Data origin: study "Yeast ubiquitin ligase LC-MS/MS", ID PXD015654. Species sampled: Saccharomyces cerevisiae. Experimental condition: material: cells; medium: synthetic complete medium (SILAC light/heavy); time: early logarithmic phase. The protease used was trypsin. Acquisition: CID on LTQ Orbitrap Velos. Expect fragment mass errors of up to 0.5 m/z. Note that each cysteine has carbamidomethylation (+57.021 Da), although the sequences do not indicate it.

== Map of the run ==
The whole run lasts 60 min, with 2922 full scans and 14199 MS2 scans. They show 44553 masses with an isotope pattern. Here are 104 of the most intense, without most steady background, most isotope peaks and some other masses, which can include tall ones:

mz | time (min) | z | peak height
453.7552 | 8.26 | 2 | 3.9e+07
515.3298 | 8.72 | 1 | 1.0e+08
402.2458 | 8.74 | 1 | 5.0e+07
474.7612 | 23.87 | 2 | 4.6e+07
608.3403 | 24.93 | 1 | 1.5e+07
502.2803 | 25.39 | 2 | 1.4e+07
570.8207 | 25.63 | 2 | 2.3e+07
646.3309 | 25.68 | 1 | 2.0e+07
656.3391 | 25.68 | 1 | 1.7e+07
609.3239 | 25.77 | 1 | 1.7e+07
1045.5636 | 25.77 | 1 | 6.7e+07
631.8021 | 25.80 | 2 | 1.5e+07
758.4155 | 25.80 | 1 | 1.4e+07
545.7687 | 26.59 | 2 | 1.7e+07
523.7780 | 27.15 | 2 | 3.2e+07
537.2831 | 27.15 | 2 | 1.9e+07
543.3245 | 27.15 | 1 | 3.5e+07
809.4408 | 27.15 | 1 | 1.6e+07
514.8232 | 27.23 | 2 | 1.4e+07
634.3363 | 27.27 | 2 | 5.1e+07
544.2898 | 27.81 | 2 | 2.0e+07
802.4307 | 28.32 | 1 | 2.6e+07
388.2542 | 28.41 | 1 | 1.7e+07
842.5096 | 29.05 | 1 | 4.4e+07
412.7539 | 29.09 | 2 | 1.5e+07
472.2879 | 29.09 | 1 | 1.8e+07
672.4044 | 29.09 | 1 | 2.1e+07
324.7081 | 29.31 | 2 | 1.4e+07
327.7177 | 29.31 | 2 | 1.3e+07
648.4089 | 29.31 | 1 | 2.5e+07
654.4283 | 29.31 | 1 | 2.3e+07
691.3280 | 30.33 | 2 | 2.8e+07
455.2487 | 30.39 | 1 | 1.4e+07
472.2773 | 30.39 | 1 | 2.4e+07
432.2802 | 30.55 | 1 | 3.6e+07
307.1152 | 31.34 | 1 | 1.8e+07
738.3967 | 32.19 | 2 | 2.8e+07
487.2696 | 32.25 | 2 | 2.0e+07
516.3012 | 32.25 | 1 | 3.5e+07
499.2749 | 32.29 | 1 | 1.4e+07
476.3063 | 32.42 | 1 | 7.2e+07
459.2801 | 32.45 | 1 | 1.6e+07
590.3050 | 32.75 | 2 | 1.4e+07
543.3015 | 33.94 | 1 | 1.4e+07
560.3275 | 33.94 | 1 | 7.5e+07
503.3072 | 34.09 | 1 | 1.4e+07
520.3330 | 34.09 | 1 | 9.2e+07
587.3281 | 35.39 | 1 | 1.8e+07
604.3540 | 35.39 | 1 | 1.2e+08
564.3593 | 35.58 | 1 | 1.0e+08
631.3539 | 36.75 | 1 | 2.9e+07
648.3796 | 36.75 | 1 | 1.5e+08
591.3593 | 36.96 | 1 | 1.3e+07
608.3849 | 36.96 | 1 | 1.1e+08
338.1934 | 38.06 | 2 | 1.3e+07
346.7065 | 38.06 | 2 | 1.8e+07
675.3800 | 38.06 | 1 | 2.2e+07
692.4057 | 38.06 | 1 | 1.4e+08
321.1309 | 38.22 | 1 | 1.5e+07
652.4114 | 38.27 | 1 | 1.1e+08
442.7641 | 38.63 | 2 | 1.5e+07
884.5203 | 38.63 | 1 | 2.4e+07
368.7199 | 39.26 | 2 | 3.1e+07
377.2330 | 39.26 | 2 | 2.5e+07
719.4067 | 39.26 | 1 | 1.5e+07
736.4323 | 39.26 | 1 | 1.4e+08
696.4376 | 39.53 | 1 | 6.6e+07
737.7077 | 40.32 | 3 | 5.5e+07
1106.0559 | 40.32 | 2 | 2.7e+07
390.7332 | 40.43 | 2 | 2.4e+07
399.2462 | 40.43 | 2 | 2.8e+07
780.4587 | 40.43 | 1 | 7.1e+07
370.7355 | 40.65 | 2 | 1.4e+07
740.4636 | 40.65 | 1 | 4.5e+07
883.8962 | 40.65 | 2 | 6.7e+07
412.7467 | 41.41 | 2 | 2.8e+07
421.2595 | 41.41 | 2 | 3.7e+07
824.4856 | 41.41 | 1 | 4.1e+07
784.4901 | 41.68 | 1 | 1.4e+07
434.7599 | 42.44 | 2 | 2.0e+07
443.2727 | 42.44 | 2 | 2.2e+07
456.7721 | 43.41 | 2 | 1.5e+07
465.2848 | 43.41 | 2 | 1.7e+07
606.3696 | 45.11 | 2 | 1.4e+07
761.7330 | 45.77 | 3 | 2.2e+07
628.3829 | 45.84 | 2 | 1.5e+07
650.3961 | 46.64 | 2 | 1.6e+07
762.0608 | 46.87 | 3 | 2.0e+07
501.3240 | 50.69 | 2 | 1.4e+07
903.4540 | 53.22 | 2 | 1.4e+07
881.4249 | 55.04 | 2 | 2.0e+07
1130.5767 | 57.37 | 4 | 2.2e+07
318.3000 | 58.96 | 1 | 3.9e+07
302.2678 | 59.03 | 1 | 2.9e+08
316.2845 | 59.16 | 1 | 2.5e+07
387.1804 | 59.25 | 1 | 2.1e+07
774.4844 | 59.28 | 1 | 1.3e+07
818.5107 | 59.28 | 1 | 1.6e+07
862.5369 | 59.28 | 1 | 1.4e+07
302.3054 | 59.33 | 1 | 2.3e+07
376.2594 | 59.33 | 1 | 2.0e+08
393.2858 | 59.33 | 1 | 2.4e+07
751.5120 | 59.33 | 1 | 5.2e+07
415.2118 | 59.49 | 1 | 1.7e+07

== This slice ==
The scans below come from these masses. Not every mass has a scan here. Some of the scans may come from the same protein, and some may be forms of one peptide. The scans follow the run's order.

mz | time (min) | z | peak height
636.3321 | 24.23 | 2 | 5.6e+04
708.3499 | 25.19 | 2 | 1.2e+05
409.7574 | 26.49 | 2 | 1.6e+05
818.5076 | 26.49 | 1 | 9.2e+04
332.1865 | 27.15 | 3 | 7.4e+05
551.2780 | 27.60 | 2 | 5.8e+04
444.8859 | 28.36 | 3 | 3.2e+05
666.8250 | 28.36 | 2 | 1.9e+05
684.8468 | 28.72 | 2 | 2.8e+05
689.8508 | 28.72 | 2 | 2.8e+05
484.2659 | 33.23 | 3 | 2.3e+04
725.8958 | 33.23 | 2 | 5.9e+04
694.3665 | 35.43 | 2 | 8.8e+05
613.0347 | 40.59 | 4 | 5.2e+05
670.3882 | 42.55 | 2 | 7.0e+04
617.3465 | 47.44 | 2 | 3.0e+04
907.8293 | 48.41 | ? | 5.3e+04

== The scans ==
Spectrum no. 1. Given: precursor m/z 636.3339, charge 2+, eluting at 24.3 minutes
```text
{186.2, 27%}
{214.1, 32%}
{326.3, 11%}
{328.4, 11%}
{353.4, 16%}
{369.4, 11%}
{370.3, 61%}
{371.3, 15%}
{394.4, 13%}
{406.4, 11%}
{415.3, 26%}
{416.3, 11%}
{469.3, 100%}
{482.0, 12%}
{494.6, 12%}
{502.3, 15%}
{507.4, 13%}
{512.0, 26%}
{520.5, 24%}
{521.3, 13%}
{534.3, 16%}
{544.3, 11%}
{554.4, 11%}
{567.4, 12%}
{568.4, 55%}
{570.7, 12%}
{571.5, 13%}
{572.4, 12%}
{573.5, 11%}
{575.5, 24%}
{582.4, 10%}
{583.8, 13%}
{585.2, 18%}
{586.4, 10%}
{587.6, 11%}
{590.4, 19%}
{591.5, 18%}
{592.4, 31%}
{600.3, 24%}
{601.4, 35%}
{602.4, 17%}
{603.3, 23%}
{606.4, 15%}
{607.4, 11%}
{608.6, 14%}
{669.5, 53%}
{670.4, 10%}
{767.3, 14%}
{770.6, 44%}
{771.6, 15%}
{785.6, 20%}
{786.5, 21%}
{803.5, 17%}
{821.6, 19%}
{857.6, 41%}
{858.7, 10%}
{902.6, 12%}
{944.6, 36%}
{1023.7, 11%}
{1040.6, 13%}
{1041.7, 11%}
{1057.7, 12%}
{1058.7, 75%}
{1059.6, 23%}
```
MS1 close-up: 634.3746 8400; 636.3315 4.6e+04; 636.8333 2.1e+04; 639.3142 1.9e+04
Peaks accounted for: 370.3 (y3 +NAR(+10)), 469.3 (y4 +V), 568.4 (y5 +V), 669.5 (y6 +T), 770.6 (y7 +T), 857.6 (y8 +S), 944.6 (y9 +S), 1058.7 (y10 +N), 214.1 (b2 +NV), 328.4 (b3 +N), 415.3 (b4 +S), 502.3 (b5 +S), 603.3 (b6 +T), 803.5 (b8 +TV), 902.6 (b9 +V), 1040.6 (y10-H2O), 785.6 (b8-H2O), 786.5 (b8-NH3), 186.2 (a2), 371.3 (y3 isotope), 670.4 (y6 isotope), 771.6 (y7 isotope), 858.7 (y8 isotope), 1041.7 (y10-H2O isotope), 1059.6 (y10 isotope)
Proposed peptide: NVNSSTTVVNAR(+10), 99%
Source protein: Ras-like protein 2 (RAS2, P01120)

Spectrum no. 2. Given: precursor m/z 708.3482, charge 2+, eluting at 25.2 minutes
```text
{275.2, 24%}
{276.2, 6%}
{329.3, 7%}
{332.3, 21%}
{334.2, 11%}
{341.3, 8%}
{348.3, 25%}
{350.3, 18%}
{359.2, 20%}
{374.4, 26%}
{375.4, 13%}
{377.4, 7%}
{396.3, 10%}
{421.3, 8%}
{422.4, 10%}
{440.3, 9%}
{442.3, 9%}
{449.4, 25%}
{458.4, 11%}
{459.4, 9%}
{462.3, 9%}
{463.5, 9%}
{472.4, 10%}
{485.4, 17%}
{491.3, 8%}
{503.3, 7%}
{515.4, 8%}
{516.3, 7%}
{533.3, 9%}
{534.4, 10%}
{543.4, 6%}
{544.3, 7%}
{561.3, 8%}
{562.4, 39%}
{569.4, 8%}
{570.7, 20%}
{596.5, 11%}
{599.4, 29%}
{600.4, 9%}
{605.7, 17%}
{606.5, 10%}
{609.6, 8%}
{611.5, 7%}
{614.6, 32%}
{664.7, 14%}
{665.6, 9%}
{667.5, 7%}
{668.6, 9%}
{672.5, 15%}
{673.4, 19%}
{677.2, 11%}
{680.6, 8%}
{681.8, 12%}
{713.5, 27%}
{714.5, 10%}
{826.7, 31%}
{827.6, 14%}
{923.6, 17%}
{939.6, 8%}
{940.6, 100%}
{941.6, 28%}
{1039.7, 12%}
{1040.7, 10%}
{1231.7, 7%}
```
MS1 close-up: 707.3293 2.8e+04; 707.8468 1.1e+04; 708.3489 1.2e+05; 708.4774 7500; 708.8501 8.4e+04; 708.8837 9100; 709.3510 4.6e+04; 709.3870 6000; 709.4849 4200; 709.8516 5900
Peaks accounted for: 348.3 (y2 +YR(+10)), 485.4 (y3 +H), 599.4 (y4 +N), 713.5 (y5 +N), 826.7 (y6 +L), 940.6 (y7 +N), 1039.7 (y8 +V), 614.6 (y10++ +ST), 276.2 (b3 +STS), 377.4 (b4 +T), 1231.7 (b11), 923.6 (y7-NH3), 359.2 (b4-H2O), 458.4 (b5-H2O), 600.4 (y4 isotope), 714.5 (y5 isotope), 827.6 (y6 isotope), 941.6 (y7 isotope), 1040.7 (y8 isotope)
Proposed peptide: STSTVNLNNHYR(+10), 99%
Source protein: Serine/threonine-protein kinase HRK1 (HRK1, Q08732)

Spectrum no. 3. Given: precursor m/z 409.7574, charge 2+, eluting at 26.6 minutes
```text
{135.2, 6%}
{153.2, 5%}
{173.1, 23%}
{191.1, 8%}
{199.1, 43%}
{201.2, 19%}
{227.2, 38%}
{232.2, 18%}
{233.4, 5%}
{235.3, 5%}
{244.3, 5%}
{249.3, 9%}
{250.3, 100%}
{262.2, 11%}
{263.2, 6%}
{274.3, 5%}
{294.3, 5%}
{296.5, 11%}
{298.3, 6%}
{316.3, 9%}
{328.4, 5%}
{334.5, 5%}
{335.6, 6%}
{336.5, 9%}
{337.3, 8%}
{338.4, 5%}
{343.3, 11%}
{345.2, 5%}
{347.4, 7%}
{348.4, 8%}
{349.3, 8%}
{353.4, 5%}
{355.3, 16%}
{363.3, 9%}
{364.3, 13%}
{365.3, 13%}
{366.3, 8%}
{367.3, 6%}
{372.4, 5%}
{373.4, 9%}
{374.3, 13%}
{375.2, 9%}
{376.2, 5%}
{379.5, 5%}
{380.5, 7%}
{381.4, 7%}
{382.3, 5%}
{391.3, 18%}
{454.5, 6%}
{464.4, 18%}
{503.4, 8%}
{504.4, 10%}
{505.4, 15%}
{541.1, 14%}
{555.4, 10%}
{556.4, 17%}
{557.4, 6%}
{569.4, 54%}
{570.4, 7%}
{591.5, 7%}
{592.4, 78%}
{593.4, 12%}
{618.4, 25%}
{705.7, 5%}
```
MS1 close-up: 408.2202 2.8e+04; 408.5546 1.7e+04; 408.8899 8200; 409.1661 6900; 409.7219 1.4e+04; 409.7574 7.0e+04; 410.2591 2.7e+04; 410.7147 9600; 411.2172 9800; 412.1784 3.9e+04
Peaks accounted for: 153.2 (y1 +K(+6)), 250.3 (y2 +P), 365.3 (y3 +D), 464.4 (y4 +V), 592.4 (y5 +Q), 227.2 (b2 +IL), 355.3 (b3 +Q), 454.5 (b4 +V), 569.4 (b5 +D), 135.2 (y1-H2O), 232.2 (y2-H2O), 199.1 (a2), 570.4 (b5 isotope), 593.4 (y5 isotope)
Proposed peptide: ILQVDPK(+6), 99%
Source protein: Serine/threonine-protein kinase HRK1 (HRK1, Q08732)

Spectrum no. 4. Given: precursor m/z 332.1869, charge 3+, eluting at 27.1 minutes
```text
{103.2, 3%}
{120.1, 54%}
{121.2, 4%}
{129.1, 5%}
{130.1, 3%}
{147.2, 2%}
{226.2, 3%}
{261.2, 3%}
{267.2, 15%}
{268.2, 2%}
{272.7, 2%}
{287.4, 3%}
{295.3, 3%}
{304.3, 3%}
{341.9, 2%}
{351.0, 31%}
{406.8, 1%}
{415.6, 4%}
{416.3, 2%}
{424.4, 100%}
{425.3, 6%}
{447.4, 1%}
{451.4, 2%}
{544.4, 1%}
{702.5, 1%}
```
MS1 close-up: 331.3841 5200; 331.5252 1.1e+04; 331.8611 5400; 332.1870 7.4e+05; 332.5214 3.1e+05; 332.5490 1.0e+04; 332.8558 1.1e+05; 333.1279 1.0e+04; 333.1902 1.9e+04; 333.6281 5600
Peaks accounted for: 147.2 (y1 +K), 261.2 (y2 +N), 447.4 (y4 +SV), 544.4 (y5 +P), 272.7 (y5++), 351.0 (y6++ +R), 424.4 (y7++ +F), 295.3 (b2 +FF), 451.4 (b3 +R), 226.2 (b3++), 267.2 (a2), 120.1 (immonium F)
Proposed peptide: FFRPSVNK, 99%
Source protein: Serine/threonine-protein kinase HRK1 (HRK1, Q08732)

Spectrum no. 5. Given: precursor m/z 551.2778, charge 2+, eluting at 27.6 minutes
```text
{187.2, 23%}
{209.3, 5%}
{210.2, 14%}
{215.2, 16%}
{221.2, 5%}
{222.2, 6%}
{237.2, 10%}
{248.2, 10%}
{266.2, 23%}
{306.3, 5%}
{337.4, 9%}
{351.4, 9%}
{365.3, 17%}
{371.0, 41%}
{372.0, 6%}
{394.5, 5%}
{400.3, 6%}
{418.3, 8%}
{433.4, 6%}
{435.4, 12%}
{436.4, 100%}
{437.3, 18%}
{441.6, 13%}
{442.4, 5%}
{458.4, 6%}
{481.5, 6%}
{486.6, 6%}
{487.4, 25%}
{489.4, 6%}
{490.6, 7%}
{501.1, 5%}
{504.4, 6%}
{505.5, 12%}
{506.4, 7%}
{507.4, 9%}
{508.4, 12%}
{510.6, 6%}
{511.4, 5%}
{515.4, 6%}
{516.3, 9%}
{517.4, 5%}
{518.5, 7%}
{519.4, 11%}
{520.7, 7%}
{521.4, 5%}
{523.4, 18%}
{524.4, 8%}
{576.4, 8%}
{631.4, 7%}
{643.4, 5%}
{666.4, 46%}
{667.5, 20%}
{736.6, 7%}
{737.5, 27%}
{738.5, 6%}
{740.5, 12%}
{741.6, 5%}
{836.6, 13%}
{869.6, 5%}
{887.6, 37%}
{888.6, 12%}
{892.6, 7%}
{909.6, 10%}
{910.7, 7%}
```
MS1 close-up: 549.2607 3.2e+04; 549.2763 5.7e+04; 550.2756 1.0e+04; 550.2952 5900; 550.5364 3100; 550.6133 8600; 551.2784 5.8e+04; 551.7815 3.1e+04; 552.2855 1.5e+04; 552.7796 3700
Peaks accounted for: 210.2 (y2 +GK(+6)), 436.4 (y4 +PE), 737.5 (y6 +WD), 836.6 (y7 +V), 487.4 (y8++ +H), 266.2 (b3 +GAH), 365.3 (b4 +V), 666.4 (b6 +WD), 892.6 (b8 +PE), 418.3 (y4-H2O), 248.2 (b3-H2O), 437.3 (y4 isotope), 667.5 (b6 isotope), 738.5 (y6 isotope)
Proposed peptide: GAHVWDPEGK(+6), 90%
Source protein: Ornithine aminotransferase (CAR2, P07991)

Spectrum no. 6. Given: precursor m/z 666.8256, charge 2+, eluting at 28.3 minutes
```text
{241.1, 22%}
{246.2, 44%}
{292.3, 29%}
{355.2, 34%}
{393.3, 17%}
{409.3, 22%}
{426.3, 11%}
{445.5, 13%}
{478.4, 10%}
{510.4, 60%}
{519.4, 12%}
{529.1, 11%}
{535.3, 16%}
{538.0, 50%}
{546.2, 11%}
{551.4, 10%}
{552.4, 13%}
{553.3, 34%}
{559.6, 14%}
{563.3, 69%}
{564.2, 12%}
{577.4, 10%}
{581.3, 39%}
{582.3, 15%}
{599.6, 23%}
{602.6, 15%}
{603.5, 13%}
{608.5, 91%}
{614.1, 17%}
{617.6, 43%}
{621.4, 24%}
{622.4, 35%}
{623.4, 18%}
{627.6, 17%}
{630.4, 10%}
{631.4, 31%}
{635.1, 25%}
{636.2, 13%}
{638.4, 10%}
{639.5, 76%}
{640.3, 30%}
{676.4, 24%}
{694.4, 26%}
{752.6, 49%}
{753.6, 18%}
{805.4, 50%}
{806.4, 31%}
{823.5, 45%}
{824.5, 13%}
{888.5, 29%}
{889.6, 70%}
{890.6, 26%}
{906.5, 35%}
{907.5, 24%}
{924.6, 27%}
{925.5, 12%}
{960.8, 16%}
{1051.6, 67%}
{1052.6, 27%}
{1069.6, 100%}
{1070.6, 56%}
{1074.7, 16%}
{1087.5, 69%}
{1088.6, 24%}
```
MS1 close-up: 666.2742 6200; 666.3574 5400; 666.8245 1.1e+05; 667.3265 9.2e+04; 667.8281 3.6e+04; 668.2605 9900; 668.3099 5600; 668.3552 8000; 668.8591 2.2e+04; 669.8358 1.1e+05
Peaks accounted for: 246.2 (y2 +KV), 409.3 (y3 +Y), 510.4 (y4 +T), 639.5 (y5 +E), 752.6 (y6 +L), 889.6 (y7 +H), 445.5 (y7++), 1074.7 (y9 +NA), 538.0 (y9++), 602.6 (y10++ +E), 581.3 (b5), 694.4 (b6 +L), 823.5 (b7 +E), 924.6 (b8 +T), 1087.5 (b9 +Y), 608.5 (b10++ +K), 355.2 (b3-H2O), 426.3 (b4-H2O), 563.3 (b5-H2O), 676.4 (b6-H2O), 805.4 (b7-H2O), 906.5 (b8-H2O), 1069.6 (b9-H2O), 564.2 (b5-H2O isotope), 582.3 (b5 isotope), 640.3 (y5 isotope), 753.6 (y6 isotope), 806.4 (b7-H2O isotope), 824.5 (b7 isotope), 890.6 (y7 isotope), 907.5 (b8-H2O isotope), 925.5 (b8 isotope), 1070.6 (b9-H2O isotope), 1088.6 (b9 isotope)
Proposed peptide: EENAHLETYKV, 99%
Source protein: Serine/threonine-protein kinase HRK1 (HRK1, Q08732)

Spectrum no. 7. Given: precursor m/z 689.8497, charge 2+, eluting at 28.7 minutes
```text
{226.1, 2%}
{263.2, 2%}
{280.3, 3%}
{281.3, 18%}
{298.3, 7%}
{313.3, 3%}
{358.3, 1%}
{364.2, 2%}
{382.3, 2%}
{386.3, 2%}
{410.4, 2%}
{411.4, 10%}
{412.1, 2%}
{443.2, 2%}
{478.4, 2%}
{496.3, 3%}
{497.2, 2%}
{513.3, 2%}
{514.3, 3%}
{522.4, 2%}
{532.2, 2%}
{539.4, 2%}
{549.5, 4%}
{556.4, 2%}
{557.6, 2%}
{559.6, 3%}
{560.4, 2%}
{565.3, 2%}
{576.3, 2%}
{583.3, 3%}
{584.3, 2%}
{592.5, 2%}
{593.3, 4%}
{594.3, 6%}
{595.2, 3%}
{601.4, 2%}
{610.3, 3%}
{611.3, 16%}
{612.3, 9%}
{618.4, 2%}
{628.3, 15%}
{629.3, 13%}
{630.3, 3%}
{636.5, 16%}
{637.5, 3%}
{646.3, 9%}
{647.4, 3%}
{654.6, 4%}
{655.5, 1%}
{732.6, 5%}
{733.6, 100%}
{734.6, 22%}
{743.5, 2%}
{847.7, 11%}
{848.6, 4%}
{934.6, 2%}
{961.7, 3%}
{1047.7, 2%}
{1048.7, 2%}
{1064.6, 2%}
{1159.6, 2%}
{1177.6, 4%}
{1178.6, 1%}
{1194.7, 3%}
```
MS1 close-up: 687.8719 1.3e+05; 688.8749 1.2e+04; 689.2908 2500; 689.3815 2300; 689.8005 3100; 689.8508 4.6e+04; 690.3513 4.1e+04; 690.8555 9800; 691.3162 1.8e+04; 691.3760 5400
Peaks accounted for: 298.3 (y2 +IR(+10)), 411.4 (y3 +L), 539.4 (y4 +Q), 636.5 (y5 +P), 733.6 (y6 +P), 847.7 (y7 +N), 961.7 (y8 +N), 532.2 (b5), 646.3 (b6 +N), 743.5 (b7 +P), 1194.7 (b11), 280.3 (y2-H2O), 281.3 (y2-NH3), 522.4 (y4-NH3), 313.3 (b3-H2O), 514.3 (b5-H2O), 628.3 (b6-H2O), 1177.6 (b11-NH3), 637.5 (y5 isotope), 647.4 (b6 isotope), 734.6 (y6 isotope), 848.6 (y7 isotope), 1178.6 (b11-NH3 isotope)
Proposed peptide: ENSSNNPPQLIR(+10), 99%
Source protein: Serine/threonine-protein kinase HRK1 (HRK1, Q08732)

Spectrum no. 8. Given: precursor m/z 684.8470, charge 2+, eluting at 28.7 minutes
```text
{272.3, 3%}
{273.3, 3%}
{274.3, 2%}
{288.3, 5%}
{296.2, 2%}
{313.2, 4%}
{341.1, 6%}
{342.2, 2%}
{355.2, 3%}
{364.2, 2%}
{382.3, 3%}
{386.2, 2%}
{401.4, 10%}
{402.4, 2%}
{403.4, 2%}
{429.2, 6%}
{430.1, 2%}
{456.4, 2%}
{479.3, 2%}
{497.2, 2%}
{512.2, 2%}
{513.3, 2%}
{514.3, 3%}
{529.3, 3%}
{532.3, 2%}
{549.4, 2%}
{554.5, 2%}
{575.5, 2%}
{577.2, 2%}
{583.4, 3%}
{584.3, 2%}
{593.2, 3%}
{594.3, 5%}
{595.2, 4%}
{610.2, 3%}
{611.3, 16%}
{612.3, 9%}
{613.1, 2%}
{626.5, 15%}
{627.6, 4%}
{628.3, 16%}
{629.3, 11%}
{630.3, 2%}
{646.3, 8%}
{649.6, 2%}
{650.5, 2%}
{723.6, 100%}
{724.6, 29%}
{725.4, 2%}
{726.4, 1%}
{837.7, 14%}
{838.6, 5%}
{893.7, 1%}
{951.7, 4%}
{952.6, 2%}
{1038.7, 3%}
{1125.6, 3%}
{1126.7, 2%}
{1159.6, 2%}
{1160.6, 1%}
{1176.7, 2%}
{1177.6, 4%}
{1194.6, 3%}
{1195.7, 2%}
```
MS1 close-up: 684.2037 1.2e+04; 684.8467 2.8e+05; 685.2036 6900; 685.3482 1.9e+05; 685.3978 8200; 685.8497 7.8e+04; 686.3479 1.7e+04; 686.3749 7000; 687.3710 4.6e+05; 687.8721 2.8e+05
Compared with scan 7, the neutral mass is about 10.01 Da lighter. Recurring here: scan 7's b6 and b11. Shifted by that mass: scan 7's y2 to 288.3, y3 to 401.4, y4 to 529.3, y5 to 626.5, y6 to 723.6.
Peaks accounted for: 288.3 (y2 +IR), 401.4 (y3 +L), 529.3 (y4 +Q), 626.5 (y5 +P), 723.6 (y6 +P), 837.7 (y7 +N), 951.7 (y8 +N), 1038.7 (y9 +S), 1125.6 (y10 +S), 646.3 (b6), 1194.6 (b11), 611.3 (y11-H2O++), 313.2 (b3-H2O), 514.3 (b5-H2O), 628.3 (b6-H2O), 1177.6 (b11-NH3), 402.4 (y3 isotope), 627.6 (y5 isotope), 724.6 (y6 isotope), 838.6 (y7 isotope), 952.6 (y8 isotope), 1126.7 (y10 isotope), 1195.7 (b11 isotope)
Proposed peptide: ENSSNNPPQLIR, 99%
Source protein: Serine/threonine-protein kinase HRK1 (HRK1, Q08732)

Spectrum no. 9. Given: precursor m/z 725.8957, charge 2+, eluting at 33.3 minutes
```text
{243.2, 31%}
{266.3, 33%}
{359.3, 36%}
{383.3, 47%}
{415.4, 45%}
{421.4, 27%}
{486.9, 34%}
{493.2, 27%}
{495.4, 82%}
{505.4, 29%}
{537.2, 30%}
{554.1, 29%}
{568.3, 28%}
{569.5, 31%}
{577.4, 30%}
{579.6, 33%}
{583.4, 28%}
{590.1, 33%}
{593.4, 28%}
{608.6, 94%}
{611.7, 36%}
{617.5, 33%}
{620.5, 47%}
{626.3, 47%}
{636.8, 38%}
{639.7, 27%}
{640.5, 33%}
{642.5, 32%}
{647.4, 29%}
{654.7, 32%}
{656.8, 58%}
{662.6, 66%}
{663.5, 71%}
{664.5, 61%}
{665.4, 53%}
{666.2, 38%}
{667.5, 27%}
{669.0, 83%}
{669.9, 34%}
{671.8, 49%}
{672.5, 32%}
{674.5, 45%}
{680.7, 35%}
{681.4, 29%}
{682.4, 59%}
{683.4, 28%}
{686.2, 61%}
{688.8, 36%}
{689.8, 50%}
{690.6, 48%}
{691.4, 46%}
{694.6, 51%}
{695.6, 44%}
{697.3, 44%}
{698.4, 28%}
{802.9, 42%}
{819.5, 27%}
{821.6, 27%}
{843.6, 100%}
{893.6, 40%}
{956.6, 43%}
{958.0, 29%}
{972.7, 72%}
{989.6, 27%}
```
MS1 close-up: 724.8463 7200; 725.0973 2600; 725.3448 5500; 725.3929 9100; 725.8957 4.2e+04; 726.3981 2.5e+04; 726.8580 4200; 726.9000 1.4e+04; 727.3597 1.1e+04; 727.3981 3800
Peaks accounted for: 266.3 (y2 +LK(+6)), 495.4 (y4 +TQ), 608.6 (y5 +L), 972.7 (y8 +DK(+6)D), 843.6 (b7), 956.6 (b8 +L), 593.4 (b10++ +TQ), 577.4 (b5-NH3)
Proposed peptide: LSDYDK(+6)DLTQLK(+6), 98%
Source protein: Homoserine dehydrogenase (HOM6, P31116)

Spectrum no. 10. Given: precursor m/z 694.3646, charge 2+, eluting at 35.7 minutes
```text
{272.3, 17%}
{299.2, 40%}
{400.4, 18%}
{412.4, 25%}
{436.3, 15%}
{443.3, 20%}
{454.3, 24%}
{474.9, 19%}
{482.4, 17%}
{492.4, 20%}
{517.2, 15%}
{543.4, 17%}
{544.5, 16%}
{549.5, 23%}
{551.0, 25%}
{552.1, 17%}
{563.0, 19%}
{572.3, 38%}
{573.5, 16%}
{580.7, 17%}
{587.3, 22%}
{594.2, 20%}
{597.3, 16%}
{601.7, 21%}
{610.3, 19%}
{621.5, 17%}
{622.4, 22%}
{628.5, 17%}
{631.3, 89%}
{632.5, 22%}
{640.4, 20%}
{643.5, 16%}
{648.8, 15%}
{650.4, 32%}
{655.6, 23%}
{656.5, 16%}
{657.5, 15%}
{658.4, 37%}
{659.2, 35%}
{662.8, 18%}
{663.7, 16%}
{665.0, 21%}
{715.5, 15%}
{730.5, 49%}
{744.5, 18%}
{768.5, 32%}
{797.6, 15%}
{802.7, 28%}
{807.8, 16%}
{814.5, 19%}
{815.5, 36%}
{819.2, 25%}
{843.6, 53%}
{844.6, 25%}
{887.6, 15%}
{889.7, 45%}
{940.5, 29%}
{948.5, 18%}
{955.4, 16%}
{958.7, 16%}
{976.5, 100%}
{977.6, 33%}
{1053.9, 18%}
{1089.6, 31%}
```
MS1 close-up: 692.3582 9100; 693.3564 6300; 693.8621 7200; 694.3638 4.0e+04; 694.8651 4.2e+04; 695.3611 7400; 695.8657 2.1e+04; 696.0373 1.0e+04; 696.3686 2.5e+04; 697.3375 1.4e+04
Peaks accounted for: 454.3 (y4), 715.5 (y6 +NF), 889.7 (y8 +SS), 976.5 (y9 +S), 1089.6 (y10 +L), 299.2 (b3 +ANL), 412.4 (b4 +L), 482.4 (b5-NH3), 436.3 (y4-H2O or y8-H2O++), 977.6 (y9 isotope)
Proposed peptide: ANLLSSSNFEATK(+6), 99%
Source protein: Cytochrome b-c1 complex subunit 1, mitochondrial (COR1, P07256)

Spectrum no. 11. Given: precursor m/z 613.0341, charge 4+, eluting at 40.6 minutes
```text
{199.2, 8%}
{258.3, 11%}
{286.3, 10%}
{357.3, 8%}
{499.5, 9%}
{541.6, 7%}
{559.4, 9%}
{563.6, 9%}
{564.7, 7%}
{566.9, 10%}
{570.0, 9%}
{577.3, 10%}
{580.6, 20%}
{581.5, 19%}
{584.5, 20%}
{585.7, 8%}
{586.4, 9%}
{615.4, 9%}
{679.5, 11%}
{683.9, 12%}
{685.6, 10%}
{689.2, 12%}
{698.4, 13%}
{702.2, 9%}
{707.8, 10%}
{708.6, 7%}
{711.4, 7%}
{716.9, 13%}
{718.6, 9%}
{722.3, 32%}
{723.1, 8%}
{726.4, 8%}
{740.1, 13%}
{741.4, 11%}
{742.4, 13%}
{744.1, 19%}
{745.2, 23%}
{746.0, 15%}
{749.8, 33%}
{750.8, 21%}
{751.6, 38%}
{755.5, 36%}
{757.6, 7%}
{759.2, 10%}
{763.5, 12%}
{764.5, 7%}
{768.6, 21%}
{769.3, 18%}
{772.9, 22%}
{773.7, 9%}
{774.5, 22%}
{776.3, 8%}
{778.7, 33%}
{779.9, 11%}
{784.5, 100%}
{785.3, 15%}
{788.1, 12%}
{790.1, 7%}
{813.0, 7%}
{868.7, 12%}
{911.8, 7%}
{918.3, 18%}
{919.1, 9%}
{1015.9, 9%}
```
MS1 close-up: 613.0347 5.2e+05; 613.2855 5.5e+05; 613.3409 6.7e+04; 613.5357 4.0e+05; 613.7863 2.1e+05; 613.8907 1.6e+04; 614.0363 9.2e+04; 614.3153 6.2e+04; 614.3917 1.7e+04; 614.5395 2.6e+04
Peaks accounted for: none made
Proposed peptide: no peptide assigned

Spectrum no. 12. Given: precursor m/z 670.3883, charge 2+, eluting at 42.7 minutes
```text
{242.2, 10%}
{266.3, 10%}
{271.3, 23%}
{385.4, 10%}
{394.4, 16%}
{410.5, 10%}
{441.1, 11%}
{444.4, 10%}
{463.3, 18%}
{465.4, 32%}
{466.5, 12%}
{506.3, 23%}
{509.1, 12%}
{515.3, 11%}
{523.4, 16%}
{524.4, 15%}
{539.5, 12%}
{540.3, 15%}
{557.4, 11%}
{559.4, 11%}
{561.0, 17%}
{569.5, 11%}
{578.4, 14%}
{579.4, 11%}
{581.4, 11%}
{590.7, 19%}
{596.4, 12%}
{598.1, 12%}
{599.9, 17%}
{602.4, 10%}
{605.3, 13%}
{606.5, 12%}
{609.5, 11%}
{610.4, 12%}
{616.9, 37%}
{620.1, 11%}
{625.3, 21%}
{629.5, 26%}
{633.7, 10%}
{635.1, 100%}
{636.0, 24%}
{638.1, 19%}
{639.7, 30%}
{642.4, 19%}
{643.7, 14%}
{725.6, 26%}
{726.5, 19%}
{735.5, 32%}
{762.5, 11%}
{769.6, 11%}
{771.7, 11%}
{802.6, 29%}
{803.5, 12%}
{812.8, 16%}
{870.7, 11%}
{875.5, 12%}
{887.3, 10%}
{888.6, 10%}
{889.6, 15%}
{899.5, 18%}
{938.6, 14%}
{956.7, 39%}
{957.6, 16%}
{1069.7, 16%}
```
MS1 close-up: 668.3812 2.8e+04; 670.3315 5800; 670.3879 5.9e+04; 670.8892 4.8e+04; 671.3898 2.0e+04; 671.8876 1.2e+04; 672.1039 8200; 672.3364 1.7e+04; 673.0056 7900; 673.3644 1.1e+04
Peaks accounted for: 266.3 (y2 +LK(+6)), 394.4 (y3 +Q), 465.4 (y4 +A), 578.4 (y5 +I), 725.6 (y6 +F), 899.5 (y8 +SS), 956.7 (y9 +G), 1069.7 (y10 +L), 635.1 (y12++ +AQ), 271.3 (b3 +AAQ), 762.5 (b8), 875.5 (b9 +I), 938.6 (y9-H2O), 466.5 (y4 isotope), 957.6 (y9 isotope)
Proposed peptide: AAQLGSSFIAQLK(+6), 99%
Source protein: Ornithine aminotransferase (CAR2, P07991)

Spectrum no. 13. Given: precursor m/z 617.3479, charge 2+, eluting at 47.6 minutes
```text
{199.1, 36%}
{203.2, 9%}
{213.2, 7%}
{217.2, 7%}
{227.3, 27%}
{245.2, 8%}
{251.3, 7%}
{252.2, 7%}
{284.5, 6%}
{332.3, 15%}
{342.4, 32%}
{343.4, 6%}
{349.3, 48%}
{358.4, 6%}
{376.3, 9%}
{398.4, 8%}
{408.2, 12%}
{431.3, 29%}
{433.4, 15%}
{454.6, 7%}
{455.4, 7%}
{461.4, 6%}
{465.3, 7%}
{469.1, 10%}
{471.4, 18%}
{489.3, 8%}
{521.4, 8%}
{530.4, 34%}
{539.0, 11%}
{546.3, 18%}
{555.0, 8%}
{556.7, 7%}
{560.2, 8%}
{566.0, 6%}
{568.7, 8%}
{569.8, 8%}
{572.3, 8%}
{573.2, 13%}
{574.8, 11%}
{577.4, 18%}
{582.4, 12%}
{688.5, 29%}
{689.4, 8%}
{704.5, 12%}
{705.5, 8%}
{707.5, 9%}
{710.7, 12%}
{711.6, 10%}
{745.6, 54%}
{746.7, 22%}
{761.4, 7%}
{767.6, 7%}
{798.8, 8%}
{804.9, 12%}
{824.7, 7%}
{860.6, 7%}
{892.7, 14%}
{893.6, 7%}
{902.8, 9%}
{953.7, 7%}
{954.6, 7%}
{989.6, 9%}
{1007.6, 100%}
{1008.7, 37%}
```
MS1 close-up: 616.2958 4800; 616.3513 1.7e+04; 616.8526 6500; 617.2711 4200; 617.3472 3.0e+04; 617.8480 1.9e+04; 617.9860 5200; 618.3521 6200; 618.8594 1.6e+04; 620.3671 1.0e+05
Peaks accounted for: 332.3 (y2 +FR(+10)), 431.3 (y3 +V), 530.4 (y4 +V), 688.5 (y6 +SA), 745.6 (y7 +G), 892.7 (y8 +F), 1007.6 (y9 +D), 227.3 (b2 +LI), 342.4 (b3 +D), 489.3 (b4 +F), 546.3 (b5 +G), 704.5 (b7 +SA), 902.8 (b9 +VV), 989.6 (y9-H2O), 471.4 (b4-H2O), 199.1 (a2), 461.4 (a4), 689.4 (y6 isotope), 746.7 (y7 isotope), 893.6 (y8 isotope), 1008.7 (y9 isotope)
Proposed peptide: LIDFGSAVVFR(+10), 99%
Source protein: Serine/threonine-protein kinase HRK1 (HRK1, Q08732)

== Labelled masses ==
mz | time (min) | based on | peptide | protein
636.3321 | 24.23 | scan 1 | NVNSSTTVVNAR(+10) | RAS2
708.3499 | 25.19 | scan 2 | STSTVNLNNHYR(+10) | HRK1
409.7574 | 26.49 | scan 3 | ILQVDPK(+6) | HRK1
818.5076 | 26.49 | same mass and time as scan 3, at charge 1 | ILQVDPK(+6) | HRK1
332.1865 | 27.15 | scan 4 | FFRPSVNK | HRK1
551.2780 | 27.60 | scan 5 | GAHVWDPEGK(+6) | CAR2
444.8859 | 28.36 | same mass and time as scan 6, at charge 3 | EENAHLETYKV | HRK1
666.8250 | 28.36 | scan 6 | EENAHLETYKV | HRK1
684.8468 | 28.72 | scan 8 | ENSSNNPPQLIR | HRK1
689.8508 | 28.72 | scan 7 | ENSSNNPPQLIR(+10) | HRK1
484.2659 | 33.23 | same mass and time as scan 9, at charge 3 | LSDYDK(+6)DLTQLK(+6) | HOM6
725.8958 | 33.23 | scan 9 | LSDYDK(+6)DLTQLK(+6) | HOM6
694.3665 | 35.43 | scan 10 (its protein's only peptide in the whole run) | ANLLSSSNFEATK(+6) | COR1 (rests on one peptide)
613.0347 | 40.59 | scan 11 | unassigned | -
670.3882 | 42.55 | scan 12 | AAQLGSSFIAQLK(+6) | CAR2
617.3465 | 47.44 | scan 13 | LIDFGSAVVFR(+10) | HRK1
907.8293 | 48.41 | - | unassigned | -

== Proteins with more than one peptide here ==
- Scans 2, 3, 4, 6, 7, 8 and 13: 6 peptides of Serine/threonine-protein kinase HRK1 (HRK1, Q08732). These scans cover residues 22-33, 129-136, 158-169, 356-366, 702-708 and 749-759 of its 759 residues.
- Scans 5 and 12: 2 peptides of Ornithine aminotransferase (CAR2, P07991). These scans cover residues 35-44 and 329-341 of its 424 residues.